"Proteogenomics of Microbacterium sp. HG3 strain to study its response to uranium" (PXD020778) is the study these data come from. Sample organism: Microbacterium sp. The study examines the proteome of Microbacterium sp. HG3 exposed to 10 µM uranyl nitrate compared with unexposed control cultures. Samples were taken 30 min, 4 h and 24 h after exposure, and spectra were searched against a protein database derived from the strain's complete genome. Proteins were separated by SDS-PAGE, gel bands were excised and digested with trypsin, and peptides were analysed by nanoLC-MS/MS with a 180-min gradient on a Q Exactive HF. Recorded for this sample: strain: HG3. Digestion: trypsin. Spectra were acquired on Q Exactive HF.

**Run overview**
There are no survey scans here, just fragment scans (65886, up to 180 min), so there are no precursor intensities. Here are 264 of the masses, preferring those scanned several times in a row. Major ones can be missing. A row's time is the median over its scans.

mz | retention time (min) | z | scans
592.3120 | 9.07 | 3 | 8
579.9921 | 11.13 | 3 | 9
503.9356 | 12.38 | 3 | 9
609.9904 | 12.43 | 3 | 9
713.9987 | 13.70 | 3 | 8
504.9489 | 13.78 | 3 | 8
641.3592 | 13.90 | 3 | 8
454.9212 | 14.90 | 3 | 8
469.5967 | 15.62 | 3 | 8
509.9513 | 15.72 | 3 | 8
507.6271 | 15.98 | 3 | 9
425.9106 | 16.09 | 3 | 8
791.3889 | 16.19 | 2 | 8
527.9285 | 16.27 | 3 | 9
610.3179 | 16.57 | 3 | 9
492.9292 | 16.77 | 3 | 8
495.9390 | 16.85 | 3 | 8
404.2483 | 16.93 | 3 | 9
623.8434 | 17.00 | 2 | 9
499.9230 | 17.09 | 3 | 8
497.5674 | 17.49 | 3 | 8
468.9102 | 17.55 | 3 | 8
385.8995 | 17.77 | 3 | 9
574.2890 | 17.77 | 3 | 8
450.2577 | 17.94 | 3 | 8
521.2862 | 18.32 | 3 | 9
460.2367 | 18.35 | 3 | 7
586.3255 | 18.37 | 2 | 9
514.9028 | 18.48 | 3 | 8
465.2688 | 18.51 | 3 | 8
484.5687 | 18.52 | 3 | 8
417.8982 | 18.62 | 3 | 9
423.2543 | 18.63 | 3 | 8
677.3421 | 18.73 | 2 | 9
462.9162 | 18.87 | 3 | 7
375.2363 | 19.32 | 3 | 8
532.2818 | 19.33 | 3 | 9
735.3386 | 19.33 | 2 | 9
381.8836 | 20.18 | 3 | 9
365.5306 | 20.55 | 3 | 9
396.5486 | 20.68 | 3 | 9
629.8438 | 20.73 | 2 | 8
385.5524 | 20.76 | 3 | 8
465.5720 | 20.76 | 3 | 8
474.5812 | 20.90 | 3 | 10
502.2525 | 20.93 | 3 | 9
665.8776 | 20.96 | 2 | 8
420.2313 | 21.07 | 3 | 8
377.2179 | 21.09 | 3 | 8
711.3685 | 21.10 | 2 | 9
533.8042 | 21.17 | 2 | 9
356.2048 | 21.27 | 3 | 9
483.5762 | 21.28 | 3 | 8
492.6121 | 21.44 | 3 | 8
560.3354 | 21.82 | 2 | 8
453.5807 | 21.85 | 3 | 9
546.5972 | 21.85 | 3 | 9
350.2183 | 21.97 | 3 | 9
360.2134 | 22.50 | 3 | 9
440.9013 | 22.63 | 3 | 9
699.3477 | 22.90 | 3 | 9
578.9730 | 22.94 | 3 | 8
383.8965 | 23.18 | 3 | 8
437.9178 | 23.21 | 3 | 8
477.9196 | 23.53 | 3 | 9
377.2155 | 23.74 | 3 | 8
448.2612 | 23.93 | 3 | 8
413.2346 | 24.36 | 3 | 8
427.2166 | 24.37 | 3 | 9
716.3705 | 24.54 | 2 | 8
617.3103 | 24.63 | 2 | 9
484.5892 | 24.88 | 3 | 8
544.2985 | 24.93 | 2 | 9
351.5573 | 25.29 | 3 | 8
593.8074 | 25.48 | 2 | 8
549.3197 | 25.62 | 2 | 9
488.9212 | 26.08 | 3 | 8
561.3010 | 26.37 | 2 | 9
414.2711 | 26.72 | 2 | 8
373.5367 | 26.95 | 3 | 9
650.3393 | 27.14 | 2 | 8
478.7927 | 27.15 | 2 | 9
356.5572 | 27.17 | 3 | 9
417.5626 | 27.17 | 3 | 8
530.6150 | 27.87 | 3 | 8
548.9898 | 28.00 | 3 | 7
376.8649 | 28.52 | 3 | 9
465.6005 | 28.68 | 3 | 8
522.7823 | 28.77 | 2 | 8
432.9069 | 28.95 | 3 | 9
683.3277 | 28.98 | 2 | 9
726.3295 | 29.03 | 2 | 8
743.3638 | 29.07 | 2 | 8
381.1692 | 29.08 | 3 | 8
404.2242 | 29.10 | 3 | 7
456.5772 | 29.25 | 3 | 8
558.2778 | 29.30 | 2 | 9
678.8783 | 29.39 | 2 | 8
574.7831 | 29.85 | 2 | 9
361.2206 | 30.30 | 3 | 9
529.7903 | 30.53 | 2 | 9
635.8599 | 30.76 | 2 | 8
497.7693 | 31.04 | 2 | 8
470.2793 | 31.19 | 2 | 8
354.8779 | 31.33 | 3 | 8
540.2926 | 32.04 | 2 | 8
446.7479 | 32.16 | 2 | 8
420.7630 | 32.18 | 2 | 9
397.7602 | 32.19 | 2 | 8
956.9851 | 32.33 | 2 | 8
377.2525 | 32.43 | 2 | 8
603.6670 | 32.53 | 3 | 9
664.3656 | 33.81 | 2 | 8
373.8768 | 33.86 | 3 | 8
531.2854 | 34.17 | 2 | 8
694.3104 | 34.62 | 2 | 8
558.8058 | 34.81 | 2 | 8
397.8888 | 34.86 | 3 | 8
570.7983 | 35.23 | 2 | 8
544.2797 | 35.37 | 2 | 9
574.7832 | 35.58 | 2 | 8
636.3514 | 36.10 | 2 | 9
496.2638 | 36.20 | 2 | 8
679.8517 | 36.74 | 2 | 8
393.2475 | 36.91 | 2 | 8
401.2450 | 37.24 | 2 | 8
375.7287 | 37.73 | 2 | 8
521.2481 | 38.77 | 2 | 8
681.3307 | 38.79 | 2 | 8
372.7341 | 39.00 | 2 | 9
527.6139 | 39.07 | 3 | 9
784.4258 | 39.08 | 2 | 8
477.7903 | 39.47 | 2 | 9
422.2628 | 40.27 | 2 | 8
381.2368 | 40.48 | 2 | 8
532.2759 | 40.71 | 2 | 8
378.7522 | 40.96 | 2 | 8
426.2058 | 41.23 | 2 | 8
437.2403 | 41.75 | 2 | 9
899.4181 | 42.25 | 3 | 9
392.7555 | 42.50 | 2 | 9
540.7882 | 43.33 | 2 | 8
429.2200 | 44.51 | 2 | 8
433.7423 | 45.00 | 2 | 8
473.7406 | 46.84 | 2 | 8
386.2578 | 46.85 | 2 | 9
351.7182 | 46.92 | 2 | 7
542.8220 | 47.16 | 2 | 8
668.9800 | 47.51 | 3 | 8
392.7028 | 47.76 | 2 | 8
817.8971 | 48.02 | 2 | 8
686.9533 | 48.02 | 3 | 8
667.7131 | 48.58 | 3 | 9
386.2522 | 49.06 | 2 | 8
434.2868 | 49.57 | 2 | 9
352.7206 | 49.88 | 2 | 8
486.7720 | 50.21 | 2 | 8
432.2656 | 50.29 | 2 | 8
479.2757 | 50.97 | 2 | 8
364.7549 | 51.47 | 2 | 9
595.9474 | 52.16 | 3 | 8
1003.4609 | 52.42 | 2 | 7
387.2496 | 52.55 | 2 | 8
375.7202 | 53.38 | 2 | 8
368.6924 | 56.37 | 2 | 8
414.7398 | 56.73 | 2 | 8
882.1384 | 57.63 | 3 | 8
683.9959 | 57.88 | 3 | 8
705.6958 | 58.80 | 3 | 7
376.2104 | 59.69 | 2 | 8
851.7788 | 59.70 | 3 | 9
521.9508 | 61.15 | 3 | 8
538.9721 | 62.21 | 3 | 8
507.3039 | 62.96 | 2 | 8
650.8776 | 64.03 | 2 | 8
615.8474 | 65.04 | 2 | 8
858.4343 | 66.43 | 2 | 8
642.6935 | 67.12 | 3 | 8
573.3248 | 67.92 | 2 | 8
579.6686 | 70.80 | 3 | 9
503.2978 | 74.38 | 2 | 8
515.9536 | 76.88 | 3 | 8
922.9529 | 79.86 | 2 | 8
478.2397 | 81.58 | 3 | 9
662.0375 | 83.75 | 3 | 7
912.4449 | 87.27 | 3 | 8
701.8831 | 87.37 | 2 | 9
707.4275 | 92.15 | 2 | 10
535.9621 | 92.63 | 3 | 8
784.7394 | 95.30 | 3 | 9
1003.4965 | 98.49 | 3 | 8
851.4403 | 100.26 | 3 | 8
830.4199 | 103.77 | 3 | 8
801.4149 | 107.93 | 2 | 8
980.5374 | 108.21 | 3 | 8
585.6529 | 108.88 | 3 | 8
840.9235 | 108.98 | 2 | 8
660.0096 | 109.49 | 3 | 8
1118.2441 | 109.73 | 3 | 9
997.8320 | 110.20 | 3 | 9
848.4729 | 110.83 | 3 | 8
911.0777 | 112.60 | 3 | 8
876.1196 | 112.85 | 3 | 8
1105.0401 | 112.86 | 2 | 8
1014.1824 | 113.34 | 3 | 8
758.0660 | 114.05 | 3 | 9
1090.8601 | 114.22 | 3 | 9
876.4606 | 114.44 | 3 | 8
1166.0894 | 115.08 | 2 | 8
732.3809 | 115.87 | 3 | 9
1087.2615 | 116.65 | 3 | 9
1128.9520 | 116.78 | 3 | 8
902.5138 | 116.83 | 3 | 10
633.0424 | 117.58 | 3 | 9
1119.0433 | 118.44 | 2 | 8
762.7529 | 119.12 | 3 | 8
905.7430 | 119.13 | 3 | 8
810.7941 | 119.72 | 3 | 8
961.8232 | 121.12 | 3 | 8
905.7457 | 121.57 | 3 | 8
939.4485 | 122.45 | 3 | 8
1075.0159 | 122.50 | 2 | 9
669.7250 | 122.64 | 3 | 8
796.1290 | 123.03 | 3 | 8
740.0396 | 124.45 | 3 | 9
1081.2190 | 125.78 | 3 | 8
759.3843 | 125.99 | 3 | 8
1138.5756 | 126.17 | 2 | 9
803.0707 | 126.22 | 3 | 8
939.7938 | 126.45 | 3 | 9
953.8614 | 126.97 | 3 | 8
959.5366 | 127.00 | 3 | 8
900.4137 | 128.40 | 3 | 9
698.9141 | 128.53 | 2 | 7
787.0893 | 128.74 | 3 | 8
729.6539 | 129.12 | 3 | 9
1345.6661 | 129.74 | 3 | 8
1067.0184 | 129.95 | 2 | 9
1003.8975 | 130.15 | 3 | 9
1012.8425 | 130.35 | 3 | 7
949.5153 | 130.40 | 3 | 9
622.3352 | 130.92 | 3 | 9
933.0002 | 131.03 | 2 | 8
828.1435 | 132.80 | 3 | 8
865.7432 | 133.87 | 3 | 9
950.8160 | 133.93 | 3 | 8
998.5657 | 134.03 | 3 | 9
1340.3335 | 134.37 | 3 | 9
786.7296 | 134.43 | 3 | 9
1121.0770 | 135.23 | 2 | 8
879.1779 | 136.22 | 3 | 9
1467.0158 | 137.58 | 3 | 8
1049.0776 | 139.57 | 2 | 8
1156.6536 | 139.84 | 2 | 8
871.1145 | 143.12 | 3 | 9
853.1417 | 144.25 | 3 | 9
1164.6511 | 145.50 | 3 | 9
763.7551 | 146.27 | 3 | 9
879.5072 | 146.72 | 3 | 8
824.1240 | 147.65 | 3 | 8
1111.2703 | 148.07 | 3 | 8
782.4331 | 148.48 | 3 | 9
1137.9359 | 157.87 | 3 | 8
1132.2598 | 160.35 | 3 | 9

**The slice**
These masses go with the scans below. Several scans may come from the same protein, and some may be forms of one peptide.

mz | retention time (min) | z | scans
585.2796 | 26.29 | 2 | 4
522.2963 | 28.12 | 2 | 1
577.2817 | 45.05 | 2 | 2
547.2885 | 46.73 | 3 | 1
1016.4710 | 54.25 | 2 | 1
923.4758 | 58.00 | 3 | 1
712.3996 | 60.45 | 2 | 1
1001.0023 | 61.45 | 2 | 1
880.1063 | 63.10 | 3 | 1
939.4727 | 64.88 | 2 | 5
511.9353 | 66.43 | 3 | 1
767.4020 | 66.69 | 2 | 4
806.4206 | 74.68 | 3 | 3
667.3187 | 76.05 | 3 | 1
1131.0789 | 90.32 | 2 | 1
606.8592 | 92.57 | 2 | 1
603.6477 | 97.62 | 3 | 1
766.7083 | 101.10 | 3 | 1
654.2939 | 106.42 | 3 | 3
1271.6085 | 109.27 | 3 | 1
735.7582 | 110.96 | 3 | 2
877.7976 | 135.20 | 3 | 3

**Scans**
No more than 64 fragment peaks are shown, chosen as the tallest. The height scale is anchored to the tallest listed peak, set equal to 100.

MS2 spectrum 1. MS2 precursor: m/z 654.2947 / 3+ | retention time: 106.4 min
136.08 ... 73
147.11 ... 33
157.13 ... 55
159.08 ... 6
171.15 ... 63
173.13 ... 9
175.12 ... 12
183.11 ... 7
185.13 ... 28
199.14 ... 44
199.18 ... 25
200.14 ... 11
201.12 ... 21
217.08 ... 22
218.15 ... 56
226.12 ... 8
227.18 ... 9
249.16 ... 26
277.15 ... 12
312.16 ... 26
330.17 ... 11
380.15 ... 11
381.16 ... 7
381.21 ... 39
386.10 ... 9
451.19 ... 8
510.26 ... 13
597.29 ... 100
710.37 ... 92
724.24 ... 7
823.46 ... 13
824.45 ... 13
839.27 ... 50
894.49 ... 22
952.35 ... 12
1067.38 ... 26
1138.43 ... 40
Assignment: unknown

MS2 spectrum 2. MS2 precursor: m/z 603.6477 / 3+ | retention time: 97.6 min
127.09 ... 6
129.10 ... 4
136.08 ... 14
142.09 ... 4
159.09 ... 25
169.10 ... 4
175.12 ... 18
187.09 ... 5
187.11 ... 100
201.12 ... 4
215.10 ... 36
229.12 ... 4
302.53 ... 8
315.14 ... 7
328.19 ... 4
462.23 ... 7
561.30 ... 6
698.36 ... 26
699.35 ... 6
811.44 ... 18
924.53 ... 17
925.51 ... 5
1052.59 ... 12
Assignment: DVLDAGWQLLHVTGER (confidence 0.99)
Peaks accounted for: 159.09 -> Imm-W, 175.12 -> y1, 187.11 -> a2, 201.12 -> internal VT, 215.10 -> b2, 315.14 -> internal WQ, 328.19 -> b3, 462.23 -> y4, 561.30 -> y5, 698.36 -> y6, 811.44 -> y7, 924.53 -> y8, 1052.59 -> y9

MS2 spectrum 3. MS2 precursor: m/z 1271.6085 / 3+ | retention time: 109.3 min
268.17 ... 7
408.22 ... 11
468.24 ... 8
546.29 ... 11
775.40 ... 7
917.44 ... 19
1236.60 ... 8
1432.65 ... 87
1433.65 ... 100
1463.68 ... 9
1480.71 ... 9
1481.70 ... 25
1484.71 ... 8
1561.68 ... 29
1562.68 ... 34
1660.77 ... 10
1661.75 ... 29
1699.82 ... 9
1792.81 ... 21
Assignment: unknown

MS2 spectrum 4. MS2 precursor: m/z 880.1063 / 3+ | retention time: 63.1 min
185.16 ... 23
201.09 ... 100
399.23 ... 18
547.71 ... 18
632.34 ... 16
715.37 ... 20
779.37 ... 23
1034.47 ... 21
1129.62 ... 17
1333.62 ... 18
Assignment: AEATDGDKFVALDLAVDKM(+15.99)SEQLR (confidence 0.60)
Peaks accounted for: 201.09 -> b2, 632.34 -> y5, 715.37 -> y6-CH4SO, 779.37 -> y6, 1034.47 -> b10, 1333.62 -> b13

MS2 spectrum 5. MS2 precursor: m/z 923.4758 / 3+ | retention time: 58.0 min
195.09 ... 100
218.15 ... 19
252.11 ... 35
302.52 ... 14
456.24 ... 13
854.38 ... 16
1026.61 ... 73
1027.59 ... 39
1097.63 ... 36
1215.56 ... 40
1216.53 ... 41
Assignment: GHGAM(+15.99)IAAEFVDPETKAPNAALTAAVAK with an M+1 precursor (confidence 0.90)
Peaks accounted for: 195.09 -> b2, 218.15 -> y2, 252.11 -> b3, 456.24 -> internal PETK, 854.38 -> b9, 1026.61 -> y11, 1097.63 -> y12, 1215.56 -> b12

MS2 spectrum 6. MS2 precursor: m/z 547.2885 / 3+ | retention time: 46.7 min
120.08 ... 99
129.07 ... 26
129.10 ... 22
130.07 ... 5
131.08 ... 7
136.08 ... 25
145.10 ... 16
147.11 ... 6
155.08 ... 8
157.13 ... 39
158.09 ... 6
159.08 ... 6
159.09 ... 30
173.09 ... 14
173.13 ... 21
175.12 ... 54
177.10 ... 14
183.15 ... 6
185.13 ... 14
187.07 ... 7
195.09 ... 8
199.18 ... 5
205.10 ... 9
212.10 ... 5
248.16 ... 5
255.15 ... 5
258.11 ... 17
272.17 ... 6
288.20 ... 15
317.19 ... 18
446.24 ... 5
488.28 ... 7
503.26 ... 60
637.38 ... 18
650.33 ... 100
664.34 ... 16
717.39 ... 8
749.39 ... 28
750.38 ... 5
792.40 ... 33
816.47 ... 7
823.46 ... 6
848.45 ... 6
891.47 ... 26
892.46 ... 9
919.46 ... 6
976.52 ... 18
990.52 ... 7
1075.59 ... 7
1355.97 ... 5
Assignment: AGEIGHVQVVFGEAAR (confidence 0.99)
Peaks accounted for: 120.08 -> Imm-F, 129.07 -> b2, 158.09 -> y1-NH3, 159.08 -> internal GE-CO, 175.12 -> y1, 177.10 -> internal FG-CO, 187.07 -> internal GE, 195.09 -> internal GH, 205.10 -> internal FG, 258.11 -> b3, 317.19 -> y3, 446.24 -> y4, 503.26 -> y5, 650.33 -> y6, 664.34 -> b7, 749.39 -> y7, 792.40 -> b8, 891.47 -> b9, 976.52 -> y9, 1075.59 -> y10

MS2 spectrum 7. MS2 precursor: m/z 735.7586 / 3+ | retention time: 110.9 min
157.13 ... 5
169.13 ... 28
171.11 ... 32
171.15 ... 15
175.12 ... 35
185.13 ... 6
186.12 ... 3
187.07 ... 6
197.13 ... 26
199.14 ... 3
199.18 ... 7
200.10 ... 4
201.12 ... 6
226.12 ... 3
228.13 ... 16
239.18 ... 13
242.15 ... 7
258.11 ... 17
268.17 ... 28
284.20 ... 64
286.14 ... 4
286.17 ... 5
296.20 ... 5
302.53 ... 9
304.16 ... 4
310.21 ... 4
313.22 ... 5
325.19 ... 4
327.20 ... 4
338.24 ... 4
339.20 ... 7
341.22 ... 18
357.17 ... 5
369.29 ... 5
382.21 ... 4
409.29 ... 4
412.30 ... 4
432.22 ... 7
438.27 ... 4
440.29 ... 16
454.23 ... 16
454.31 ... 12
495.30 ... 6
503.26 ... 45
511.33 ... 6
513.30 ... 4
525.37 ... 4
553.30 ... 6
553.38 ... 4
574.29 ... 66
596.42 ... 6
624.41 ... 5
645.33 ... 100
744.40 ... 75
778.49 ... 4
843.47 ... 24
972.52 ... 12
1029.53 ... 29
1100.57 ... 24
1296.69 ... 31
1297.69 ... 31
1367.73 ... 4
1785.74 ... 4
Assignment: GLLIGVALTAPVAGEVVAAAQER (confidence 0.99)
Peaks accounted for: 157.13 -> internal AL-CO, 169.13 -> internal PV-CO, 171.11 -> b2, 171.15 -> internal VV-CO, 175.12 -> y1, 185.13 -> internal AL, 187.07 -> internal GE, 197.13 -> internal PV, 199.14 -> internal VV, 200.10 -> internal AQ, 228.13 -> internal GVA, 242.15 -> internal VAA, 258.11 -> internal QE, 268.17 -> internal APV, 284.20 -> b3, 286.14 -> internal GEV, 286.17 -> internal ALT, 304.16 -> y2, 325.19 -> internal PVAG, 339.20 -> internal APVA, 341.22 -> internal IGVA, 357.17 -> internal VAGE, 432.22 -> y3, 454.23 -> internal PVAGE, 454.31 -> b5, 503.26 -> y4, 553.30 -> internal PVAGEV, 574.29 -> y5, 596.42 -> a7, 624.41 -> b7, 645.33 -> y6, 744.40 -> y7, 843.47 -> y8, 972.52 -> y9, 1029.53 -> y10, 1100.57 -> y11, 1296.69 -> y13, 1297.69 -> y13 isotope, 1367.73 -> y14

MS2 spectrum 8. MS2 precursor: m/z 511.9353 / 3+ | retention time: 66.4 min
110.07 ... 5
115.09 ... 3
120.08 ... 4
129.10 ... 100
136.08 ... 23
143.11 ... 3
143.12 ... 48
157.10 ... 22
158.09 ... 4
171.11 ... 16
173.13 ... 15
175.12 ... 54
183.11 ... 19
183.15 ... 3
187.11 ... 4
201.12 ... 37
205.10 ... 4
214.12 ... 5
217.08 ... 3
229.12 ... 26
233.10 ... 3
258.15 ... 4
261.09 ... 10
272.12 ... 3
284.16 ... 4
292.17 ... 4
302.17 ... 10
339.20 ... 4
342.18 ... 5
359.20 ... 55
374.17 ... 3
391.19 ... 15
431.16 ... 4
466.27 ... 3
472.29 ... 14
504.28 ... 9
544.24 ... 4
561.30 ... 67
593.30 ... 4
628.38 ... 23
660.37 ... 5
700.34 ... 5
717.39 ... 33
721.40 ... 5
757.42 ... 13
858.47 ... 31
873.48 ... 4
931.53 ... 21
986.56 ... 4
Assignment: METSIVGVGVGITDR (confidence 0.99)
Peaks accounted for: 158.09 -> y1-NH3, 175.12 -> y1, 214.12 -> internal GVG, 233.10 -> a2, 261.09 -> b2, 284.16 -> internal TSI-H2O, 302.17 -> internal TSI, 374.17 -> y3-NH3, 391.19 -> y3, 431.16 -> b4-H2O, 504.28 -> y4, 544.24 -> b5-H2O, 561.30 -> y5, 660.37 -> y6, 717.39 -> y7, 873.48 -> y9

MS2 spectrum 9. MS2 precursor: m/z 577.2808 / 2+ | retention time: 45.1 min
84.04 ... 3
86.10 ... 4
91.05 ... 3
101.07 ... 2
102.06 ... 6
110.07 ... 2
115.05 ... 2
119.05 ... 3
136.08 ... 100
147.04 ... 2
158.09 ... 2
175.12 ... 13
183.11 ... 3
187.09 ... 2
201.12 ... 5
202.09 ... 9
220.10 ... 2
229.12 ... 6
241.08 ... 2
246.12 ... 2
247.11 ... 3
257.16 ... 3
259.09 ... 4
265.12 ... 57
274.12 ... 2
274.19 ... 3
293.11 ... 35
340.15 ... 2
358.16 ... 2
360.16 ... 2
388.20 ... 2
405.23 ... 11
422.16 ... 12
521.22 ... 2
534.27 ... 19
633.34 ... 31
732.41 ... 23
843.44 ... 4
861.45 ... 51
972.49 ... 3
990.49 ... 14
Assignment: YEEVVEMVR (confidence 0.99)
Peaks accounted for: 84.04 -> Imm-E-H2O, 102.06 -> Imm-E, 136.08 -> Imm-Y, 158.09 -> y1-NH3, 175.12 -> y1, 201.12 -> internal EV-CO, 229.12 -> internal EV, 241.08 -> internal EE-H2O, 257.16 -> y2-NH3, 259.09 -> internal EE, 265.12 -> a2, 274.19 -> y2, 293.11 -> b2, 340.15 -> internal EEV-H2O, 358.16 -> internal EEV, 360.16 -> internal VEM, 388.20 -> y3-NH3, 405.23 -> y3, 422.16 -> b3, 521.22 -> b4, 534.27 -> y4, 633.34 -> y5, 732.41 -> y6, 843.44 -> y7-H2O, 861.45 -> y7, 972.49 -> y8-H2O, 990.49 -> y8

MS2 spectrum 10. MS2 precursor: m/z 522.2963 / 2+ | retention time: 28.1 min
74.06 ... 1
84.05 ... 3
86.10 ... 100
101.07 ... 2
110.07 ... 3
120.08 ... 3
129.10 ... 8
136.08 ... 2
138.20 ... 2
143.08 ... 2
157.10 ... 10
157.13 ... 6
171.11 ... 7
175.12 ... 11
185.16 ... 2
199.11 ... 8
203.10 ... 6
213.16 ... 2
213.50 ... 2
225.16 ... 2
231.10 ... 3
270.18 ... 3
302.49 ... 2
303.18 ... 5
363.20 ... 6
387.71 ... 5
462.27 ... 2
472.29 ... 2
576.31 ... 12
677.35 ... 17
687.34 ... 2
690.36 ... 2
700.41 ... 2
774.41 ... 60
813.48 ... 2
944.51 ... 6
Assignment: VGLPTNVSTR (confidence 0.99)
Peaks accounted for: 74.06 -> Imm-T, 86.10 -> Imm-L/I, 129.10 -> a2, 157.10 -> b2, 171.11 -> internal GL, 175.12 -> y1, 199.11 -> internal PT, 270.18 -> b3, 363.20 -> y3, 387.71 -> y7++, 462.27 -> y4, 576.31 -> y5, 677.35 -> y6, 774.41 -> y7, 944.51 -> y9

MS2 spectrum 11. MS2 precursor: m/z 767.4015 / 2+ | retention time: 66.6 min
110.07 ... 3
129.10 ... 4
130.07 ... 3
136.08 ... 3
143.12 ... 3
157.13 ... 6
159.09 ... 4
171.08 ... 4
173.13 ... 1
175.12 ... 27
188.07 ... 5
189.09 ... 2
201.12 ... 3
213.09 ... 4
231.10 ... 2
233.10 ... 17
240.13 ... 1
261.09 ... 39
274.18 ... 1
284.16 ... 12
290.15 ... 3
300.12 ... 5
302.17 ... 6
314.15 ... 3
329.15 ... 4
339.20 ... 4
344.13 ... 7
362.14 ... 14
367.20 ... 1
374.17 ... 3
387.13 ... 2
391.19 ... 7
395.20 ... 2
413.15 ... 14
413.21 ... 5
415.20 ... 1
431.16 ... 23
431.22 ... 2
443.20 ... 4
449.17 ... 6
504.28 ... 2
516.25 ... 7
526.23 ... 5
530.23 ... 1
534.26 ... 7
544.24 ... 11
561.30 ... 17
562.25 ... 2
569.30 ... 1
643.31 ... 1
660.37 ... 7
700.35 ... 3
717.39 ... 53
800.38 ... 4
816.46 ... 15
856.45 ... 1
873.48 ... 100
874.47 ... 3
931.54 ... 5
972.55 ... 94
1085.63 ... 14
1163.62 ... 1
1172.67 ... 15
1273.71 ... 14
Same neutral mass as scan 8, at another charge and at about the same time. The peaks in common include that scan's b2, y1, y3, y4, y5, y6, y7 and y9.
Assignment: METSIVGVGVGITDR (confidence 0.99)
Peaks accounted for: 171.08 -> internal TS-H2O, 173.13 -> internal SI-CO, 175.12 -> y1, 189.09 -> internal TS, 201.12 -> internal SI, 213.09 -> internal ET-H2O, 231.10 -> internal ET, 233.10 -> a2, 261.09 -> b2, 284.16 -> internal TSI-H2O, 290.15 -> y2, 302.17 -> internal TSI, 344.13 -> b3-H2O, 362.14 -> b3, 374.17 -> y3-NH3, 391.19 -> y3, 431.16 -> b4-H2O, 449.17 -> b4, 504.28 -> y4, 534.26 -> a5, 544.24 -> b5-H2O, 561.30 -> y5, 562.25 -> b5, 643.31 -> b6-H2O, 660.37 -> y6, 717.39 -> y7, 816.46 -> y8, 856.45 -> y9-NH3, 873.48 -> y9, 972.55 -> y10, 1085.63 -> y11, 1172.67 -> y12, 1273.71 -> y13

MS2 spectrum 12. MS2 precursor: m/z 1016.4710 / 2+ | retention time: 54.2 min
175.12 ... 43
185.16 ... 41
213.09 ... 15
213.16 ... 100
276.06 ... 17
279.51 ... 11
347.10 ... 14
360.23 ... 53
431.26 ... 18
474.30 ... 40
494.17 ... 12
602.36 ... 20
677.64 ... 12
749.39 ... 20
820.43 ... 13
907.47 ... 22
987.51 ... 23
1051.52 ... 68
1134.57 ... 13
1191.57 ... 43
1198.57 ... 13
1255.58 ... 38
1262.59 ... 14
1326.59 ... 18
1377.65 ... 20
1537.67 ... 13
Assignment: IVFAC(+57.02)DAGM(+15.99)GSSAM(+15.99)GASVLR (confidence 0.99)
Peaks accounted for: 175.12 -> y1, 185.16 -> a2, 213.16 -> b2, 276.06 -> internal C(+57.02)D, 347.10 -> internal AC(+57.02)D, 360.23 -> b3, 431.26 -> b4, 474.30 -> y4, 494.17 -> internal FAC(+57.02)D, 602.36 -> y6, 749.39 -> y7, 820.43 -> y8, 907.47 -> y9, 1051.52 -> y11, 1191.57 -> y13-CH4SO, 1255.58 -> y13, 1537.67 -> y16-CH4SO

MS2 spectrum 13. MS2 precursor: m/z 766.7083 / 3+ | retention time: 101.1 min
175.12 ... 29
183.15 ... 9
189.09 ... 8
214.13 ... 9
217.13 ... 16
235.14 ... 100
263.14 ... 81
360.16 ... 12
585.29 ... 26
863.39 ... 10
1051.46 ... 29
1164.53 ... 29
Assignment: VYLPFDANTLLSTYDHC(+57.02)LR (confidence 0.90)
Peaks accounted for: 175.12 -> y1, 189.09 -> internal ST, 235.14 -> a2, 263.14 -> b2, 360.16 -> internal PFD, 585.29 -> y4, 863.39 -> y6, 1051.46 -> y8, 1164.53 -> y9

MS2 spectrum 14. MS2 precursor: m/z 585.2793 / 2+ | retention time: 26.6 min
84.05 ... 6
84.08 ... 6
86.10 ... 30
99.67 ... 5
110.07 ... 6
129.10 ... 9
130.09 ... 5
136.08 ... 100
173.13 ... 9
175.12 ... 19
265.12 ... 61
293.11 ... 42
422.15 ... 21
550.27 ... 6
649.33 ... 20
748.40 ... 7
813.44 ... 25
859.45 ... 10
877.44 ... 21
Compared with scan 9, this peptide measures about 16.00 Da heavier. The peaks in common include that scan's b2, b3 and y1. Moved by the same mass: scan 9's y4 to 550.27, y5 to 649.33, y6 to 748.40, y7 to 877.44.
Assignment: YEEVVEM(+15.99)VR (confidence 0.99)
Peaks accounted for: 84.05 -> Imm-E-H2O, 136.08 -> Imm-Y, 175.12 -> y1, 265.12 -> a2, 293.11 -> b2, 422.15 -> b3, 550.27 -> y4, 649.33 -> y5, 748.40 -> y6, 813.44 -> y7-CH4SO, 877.44 -> y7

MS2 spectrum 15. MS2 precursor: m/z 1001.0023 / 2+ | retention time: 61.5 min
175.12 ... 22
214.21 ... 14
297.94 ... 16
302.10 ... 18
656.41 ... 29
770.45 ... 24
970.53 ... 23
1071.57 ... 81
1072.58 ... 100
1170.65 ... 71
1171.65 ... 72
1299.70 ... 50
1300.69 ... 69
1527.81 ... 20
Assignment: TADGENLEVTAENPVSVVR with an M+1 precursor (confidence 0.85)
Peaks accounted for: 175.12 -> y1, 302.10 -> internal DGE, 656.41 -> y6, 770.45 -> y7, 970.53 -> y9, 1071.57 -> y10, 1072.58 -> y10 isotope, 1170.65 -> y11, 1171.65 -> y11 isotope, 1299.70 -> y12

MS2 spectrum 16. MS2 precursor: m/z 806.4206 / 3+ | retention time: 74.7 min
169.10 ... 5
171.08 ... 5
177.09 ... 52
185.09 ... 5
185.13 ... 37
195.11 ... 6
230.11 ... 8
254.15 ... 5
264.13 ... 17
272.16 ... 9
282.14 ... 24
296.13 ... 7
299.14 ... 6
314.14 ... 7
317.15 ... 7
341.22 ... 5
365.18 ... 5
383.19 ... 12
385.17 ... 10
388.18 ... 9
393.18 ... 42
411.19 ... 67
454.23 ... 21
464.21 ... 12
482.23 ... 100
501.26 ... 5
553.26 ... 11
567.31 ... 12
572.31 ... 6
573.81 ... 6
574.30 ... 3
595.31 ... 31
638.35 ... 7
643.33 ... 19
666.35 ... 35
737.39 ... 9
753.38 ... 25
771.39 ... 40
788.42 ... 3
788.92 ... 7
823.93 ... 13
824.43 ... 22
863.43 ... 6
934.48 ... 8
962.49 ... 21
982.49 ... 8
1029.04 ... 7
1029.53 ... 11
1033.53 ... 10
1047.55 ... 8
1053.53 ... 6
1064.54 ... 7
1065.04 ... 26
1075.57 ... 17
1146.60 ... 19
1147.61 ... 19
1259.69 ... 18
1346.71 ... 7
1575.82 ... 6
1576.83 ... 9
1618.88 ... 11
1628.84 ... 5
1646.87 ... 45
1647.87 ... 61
Assignment: RKGWDYGVIALSTQAPPSEALAS (confidence 0.99)
Peaks accounted for: 177.09 -> y2, 264.13 -> internal PPS-H2O, 272.16 -> y3-H2O, 282.14 -> internal PPS, 296.13 -> internal PSE-H2O, 299.14 -> internal STQ-H2O, 314.14 -> internal PSE, 317.15 -> internal STQ, 341.22 -> internal GVIA, 388.18 -> internal STQA, 411.19 -> internal PPSE, 482.23 -> internal PPSEA, 573.81 -> b10++, 595.31 -> internal PPSEAL, 643.33 -> b5, 753.38 -> y8-H2O, 771.39 -> y8, 788.42 -> b14++, 823.93 -> b15++, 824.43 -> b15++ isotope, 863.43 -> b7, 962.49 -> b8, 1029.04 -> b19++, 1029.53 -> b19++ isotope, 1053.53 -> y11-H2O, 1064.54 -> b20++, 1075.57 -> b9, 1146.60 -> b10, 1147.61 -> b22-H2O++, 1259.69 -> b11, 1346.71 -> b12, 1575.82 -> b14, 1576.83 -> b14 isotope, 1618.88 -> a15, 1628.84 -> b15-H2O, 1646.87 -> b15, 1647.87 -> b15 isotope

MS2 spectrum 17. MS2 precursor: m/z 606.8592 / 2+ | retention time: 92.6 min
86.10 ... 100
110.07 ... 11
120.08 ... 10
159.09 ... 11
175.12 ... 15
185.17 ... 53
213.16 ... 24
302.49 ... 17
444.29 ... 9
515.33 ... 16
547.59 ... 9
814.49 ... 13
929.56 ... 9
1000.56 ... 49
Assignment: VLGEWLAGVIR (confidence 0.99)
Peaks accounted for: 86.10 -> Imm-L/I, 159.09 -> Imm-W, 175.12 -> y1, 185.17 -> a2, 213.16 -> b2, 444.29 -> y4, 515.33 -> y5, 814.49 -> y7, 1000.56 -> y9

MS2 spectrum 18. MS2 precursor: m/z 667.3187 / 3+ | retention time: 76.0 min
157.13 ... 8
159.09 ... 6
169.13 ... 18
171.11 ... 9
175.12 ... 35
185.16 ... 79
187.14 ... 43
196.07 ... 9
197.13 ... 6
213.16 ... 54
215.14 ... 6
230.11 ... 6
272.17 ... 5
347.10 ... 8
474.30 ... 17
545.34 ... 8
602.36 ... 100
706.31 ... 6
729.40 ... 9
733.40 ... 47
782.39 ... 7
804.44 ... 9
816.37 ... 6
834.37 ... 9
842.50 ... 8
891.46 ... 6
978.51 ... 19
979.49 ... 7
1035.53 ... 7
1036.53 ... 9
Relative to scan 12, the neutral mass is about 31.99 Da lighter. The peaks in common include scan 12's b2, y1, y4 and y6.
Assignment: IVFAC(+57.02)DAGMGSSAMGASVLR (confidence 0.99)
Peaks accounted for: 175.12 -> y1, 185.16 -> a2, 213.16 -> b2, 347.10 -> internal AC(+57.02)D, 474.30 -> y4, 545.34 -> y5, 602.36 -> y6, 733.40 -> y7, 804.44 -> y8, 816.37 -> b8-H2O, 834.37 -> b8, 891.46 -> y9, 978.51 -> y10, 1035.53 -> y11

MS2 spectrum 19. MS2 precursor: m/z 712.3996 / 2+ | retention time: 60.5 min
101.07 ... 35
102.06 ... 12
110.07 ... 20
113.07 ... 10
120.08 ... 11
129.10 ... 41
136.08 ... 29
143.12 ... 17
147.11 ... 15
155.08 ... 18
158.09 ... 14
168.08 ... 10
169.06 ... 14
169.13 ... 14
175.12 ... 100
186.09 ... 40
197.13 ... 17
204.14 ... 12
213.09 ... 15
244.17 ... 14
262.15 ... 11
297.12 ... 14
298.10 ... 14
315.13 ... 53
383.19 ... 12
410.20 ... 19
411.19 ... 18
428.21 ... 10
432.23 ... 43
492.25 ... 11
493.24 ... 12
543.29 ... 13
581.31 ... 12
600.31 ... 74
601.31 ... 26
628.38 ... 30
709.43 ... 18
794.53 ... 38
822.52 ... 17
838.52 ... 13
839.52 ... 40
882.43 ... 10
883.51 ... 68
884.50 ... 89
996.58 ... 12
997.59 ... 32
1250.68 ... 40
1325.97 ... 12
Assignment: QGELIGIIGPNGAGK (confidence 0.99)
Peaks accounted for: 101.07 -> a1, 102.06 -> Imm-E, 129.10 -> y1-H2O, 147.11 -> y1, 158.09 -> a2, 168.08 -> b2-H2O, 169.06 -> b2-NH3, 186.09 -> b2, 204.14 -> y2, 297.12 -> b3-H2O, 298.10 -> b3-NH3, 315.13 -> b3, 410.20 -> b4-H2O, 411.19 -> b4-NH3, 428.21 -> b4, 543.29 -> y6, 600.31 -> y7, 883.51 -> y10, 996.58 -> y11

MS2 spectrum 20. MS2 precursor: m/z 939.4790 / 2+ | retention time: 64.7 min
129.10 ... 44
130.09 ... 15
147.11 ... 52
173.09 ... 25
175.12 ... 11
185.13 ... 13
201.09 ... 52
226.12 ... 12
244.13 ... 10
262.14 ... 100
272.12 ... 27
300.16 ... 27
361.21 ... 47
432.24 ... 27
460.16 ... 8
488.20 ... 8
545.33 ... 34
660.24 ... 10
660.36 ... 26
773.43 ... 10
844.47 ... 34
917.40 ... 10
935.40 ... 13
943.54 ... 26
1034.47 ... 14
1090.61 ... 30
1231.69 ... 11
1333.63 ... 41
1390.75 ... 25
Assignment: AEATDGDKFVALDLAVDK (confidence 0.99)
Peaks accounted for: 129.10 -> y1-H2O, 130.09 -> y1-NH3, 147.11 -> y1, 173.09 -> a2, 185.13 -> internal AL, 201.09 -> b2, 244.13 -> a3, 262.14 -> y2, 272.12 -> b3, 300.16 -> internal ALD, 361.21 -> y3, 432.24 -> y4, 488.20 -> b5, 545.33 -> y5, 660.24 -> b7, 660.36 -> y6, 773.43 -> y7, 844.47 -> y8, 917.40 -> b9-H2O, 935.40 -> b9, 943.54 -> y9, 1034.47 -> b10, 1090.61 -> y10, 1333.63 -> b13, 1390.75 -> y13

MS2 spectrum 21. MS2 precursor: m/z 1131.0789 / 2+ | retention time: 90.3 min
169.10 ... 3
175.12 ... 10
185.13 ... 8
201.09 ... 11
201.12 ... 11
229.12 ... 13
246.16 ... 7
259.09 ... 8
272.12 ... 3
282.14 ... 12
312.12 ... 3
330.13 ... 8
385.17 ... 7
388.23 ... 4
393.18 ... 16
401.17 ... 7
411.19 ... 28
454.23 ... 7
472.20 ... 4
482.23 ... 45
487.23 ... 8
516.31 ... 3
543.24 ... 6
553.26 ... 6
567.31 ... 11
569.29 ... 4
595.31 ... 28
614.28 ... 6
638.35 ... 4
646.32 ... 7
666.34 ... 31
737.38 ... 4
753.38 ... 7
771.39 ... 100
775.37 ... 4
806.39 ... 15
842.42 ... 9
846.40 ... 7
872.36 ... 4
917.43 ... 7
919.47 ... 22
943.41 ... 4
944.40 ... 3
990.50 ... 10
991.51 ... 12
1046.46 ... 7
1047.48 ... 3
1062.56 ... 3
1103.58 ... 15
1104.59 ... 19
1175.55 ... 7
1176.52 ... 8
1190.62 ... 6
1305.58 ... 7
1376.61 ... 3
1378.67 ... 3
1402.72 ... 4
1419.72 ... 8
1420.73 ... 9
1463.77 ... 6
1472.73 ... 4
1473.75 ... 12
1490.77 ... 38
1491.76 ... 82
Compared with scan 16, the neutral mass is about 156.10 Da lighter. Shared peaks include that scan's y8. Moved by the same mass: that scan's b5 to 487.23 (b4 here), b8 to 806.39 (b7 here), b9 to 919.47 (b8 here), b10 to 990.50 (b9 here), b11 to 1103.58 (b10 here).
Assignment: KGWDYGVIALSTQAPPSEALAS (confidence 0.90)
Peaks accounted for: 169.10 -> b2-NH3, 282.14 -> internal PPS, 385.17 -> internal PSEA, 411.19 -> internal PPSE, 482.23 -> internal PPSEA, 487.23 -> b4, 569.29 -> internal PSEALA, 595.31 -> internal PPSEAL, 737.38 -> b14-NH3++, 753.38 -> y8-H2O, 771.39 -> y8, 806.39 -> b7, 842.42 -> y9, 919.47 -> b8, 990.50 -> b9, 991.51 -> b9 isotope, 1103.58 -> b10, 1104.59 -> b10 isotope, 1190.62 -> b11, 1402.72 -> b13-NH3, 1419.72 -> b13, 1420.73 -> b13 isotope, 1472.73 -> b14-H2O, 1473.75 -> b14-NH3, 1490.77 -> b14

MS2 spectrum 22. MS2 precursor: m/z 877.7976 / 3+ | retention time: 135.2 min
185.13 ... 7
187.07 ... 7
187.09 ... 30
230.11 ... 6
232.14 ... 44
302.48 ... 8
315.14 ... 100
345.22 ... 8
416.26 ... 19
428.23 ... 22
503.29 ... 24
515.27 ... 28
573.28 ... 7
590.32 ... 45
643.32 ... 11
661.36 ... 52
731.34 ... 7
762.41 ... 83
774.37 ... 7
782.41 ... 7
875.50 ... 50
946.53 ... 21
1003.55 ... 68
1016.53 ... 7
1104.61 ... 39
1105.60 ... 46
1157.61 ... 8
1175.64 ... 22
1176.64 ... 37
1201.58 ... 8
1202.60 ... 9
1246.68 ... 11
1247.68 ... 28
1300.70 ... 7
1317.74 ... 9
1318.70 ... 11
Assignment: GAWLSGASTALGELAAATGALTASSALGR (confidence 0.99)
Peaks accounted for: 185.13 -> internal AL, 187.07 -> internal GE, 230.11 -> internal ATG, 232.14 -> y2, 315.14 -> b3, 345.22 -> y3, 416.26 -> y4, 428.23 -> b4, 503.29 -> y5, 515.27 -> b5, 590.32 -> y6, 643.32 -> b7, 661.36 -> y7, 762.41 -> y8, 875.50 -> y9, 946.53 -> y10, 1003.55 -> y11, 1104.61 -> y12, 1157.61 -> y13-H2O, 1175.64 -> y13, 1201.58 -> b13, 1246.68 -> y14, 1300.70 -> y15-NH3

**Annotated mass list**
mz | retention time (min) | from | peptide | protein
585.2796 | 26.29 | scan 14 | YEEVVEM(+15.99)VR | PTS system mannitol-specific EIICB component (A0AAD3X3I5)
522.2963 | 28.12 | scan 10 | VGLPTNVSTR | ABC transporter ATP-binding protein (A0AAJ5VB97)
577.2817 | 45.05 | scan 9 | YEEVVEMVR | PTS system mannitol-specific EIICB component (A0AAD3X3I5)
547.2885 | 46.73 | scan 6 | AGEIGHVQVVFGEAAR | ROK family protein (A0AAJ6AP53)
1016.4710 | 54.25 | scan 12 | IVFAC(+57.02)DAGM(+15.99)GSSAM(+15.99)GASVLR | PTS system mannitol-specific EIICB component (A0AAD3X3I5)
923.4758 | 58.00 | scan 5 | GHGAM(+15.99)IAAEFVDPETKAPNAALTAAVAK with an M+1 precursor | gabT
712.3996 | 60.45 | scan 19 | QGELIGIIGPNGAGK | ABC transporter ATP-binding protein (A0AAD3X1I4)
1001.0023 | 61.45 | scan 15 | TADGENLEVTAENPVSVVR with an M+1 precursor | -
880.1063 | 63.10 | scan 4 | AEATDGDKFVALDLAVDKM(+15.99)SEQLR (uncertain) | raiA, if the peptide is right
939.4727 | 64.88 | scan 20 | AEATDGDKFVALDLAVDK | raiA
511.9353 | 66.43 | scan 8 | METSIVGVGVGITDR | raiA
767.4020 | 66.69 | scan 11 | METSIVGVGVGITDR | raiA
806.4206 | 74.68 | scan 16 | RKGWDYGVIALSTQAPPSEALAS | raiA
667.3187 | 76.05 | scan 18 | IVFAC(+57.02)DAGMGSSAMGASVLR | PTS system mannitol-specific EIICB component (A0AAD3X3I5)
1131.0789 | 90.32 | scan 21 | KGWDYGVIALSTQAPPSEALAS | raiA
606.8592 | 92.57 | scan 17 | VLGEWLAGVIR | Probable phosphoketolase (A0AAD3X1X4)
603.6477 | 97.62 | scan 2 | DVLDAGWQLLHVTGER | -
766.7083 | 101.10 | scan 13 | VYLPFDANTLLSTYDHC(+57.02)LR | Probable phosphoketolase (A0AAD3X1X4)
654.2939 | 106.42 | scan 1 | unassigned | -
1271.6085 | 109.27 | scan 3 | unassigned | -
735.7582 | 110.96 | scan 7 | GLLIGVALTAPVAGEVVAAAQER | -
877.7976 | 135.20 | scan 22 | GAWLSGASTALGELAAATGALTASSALGR | -

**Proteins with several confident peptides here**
- Scans 8, 11, 16, 20 and 21: 4 peptides of Ribosome hibernation promoting factor (raiA, A0AAD3X458, Microbacterium maritypicum). These scans cover residues 1-15, 69-86 and 196-218 of its 218 residues. Scan 4 may belong here too.
- Scans 9, 12, 14 and 18: 2 peptides of PTS system mannitol-specific EIICB component (F6W70_15215, A0AAD3X3I5, Microbacterium maritypicum). These scans cover residues 448-467 and 526-534 of its 541 residues.
- Scans 13 and 17: 2 peptides of Probable phosphoketolase (F6W70_17655, A0AAD3X1X4, Microbacterium maritypicum). These scans cover residues 414-424 and 570-588 of its 817 residues.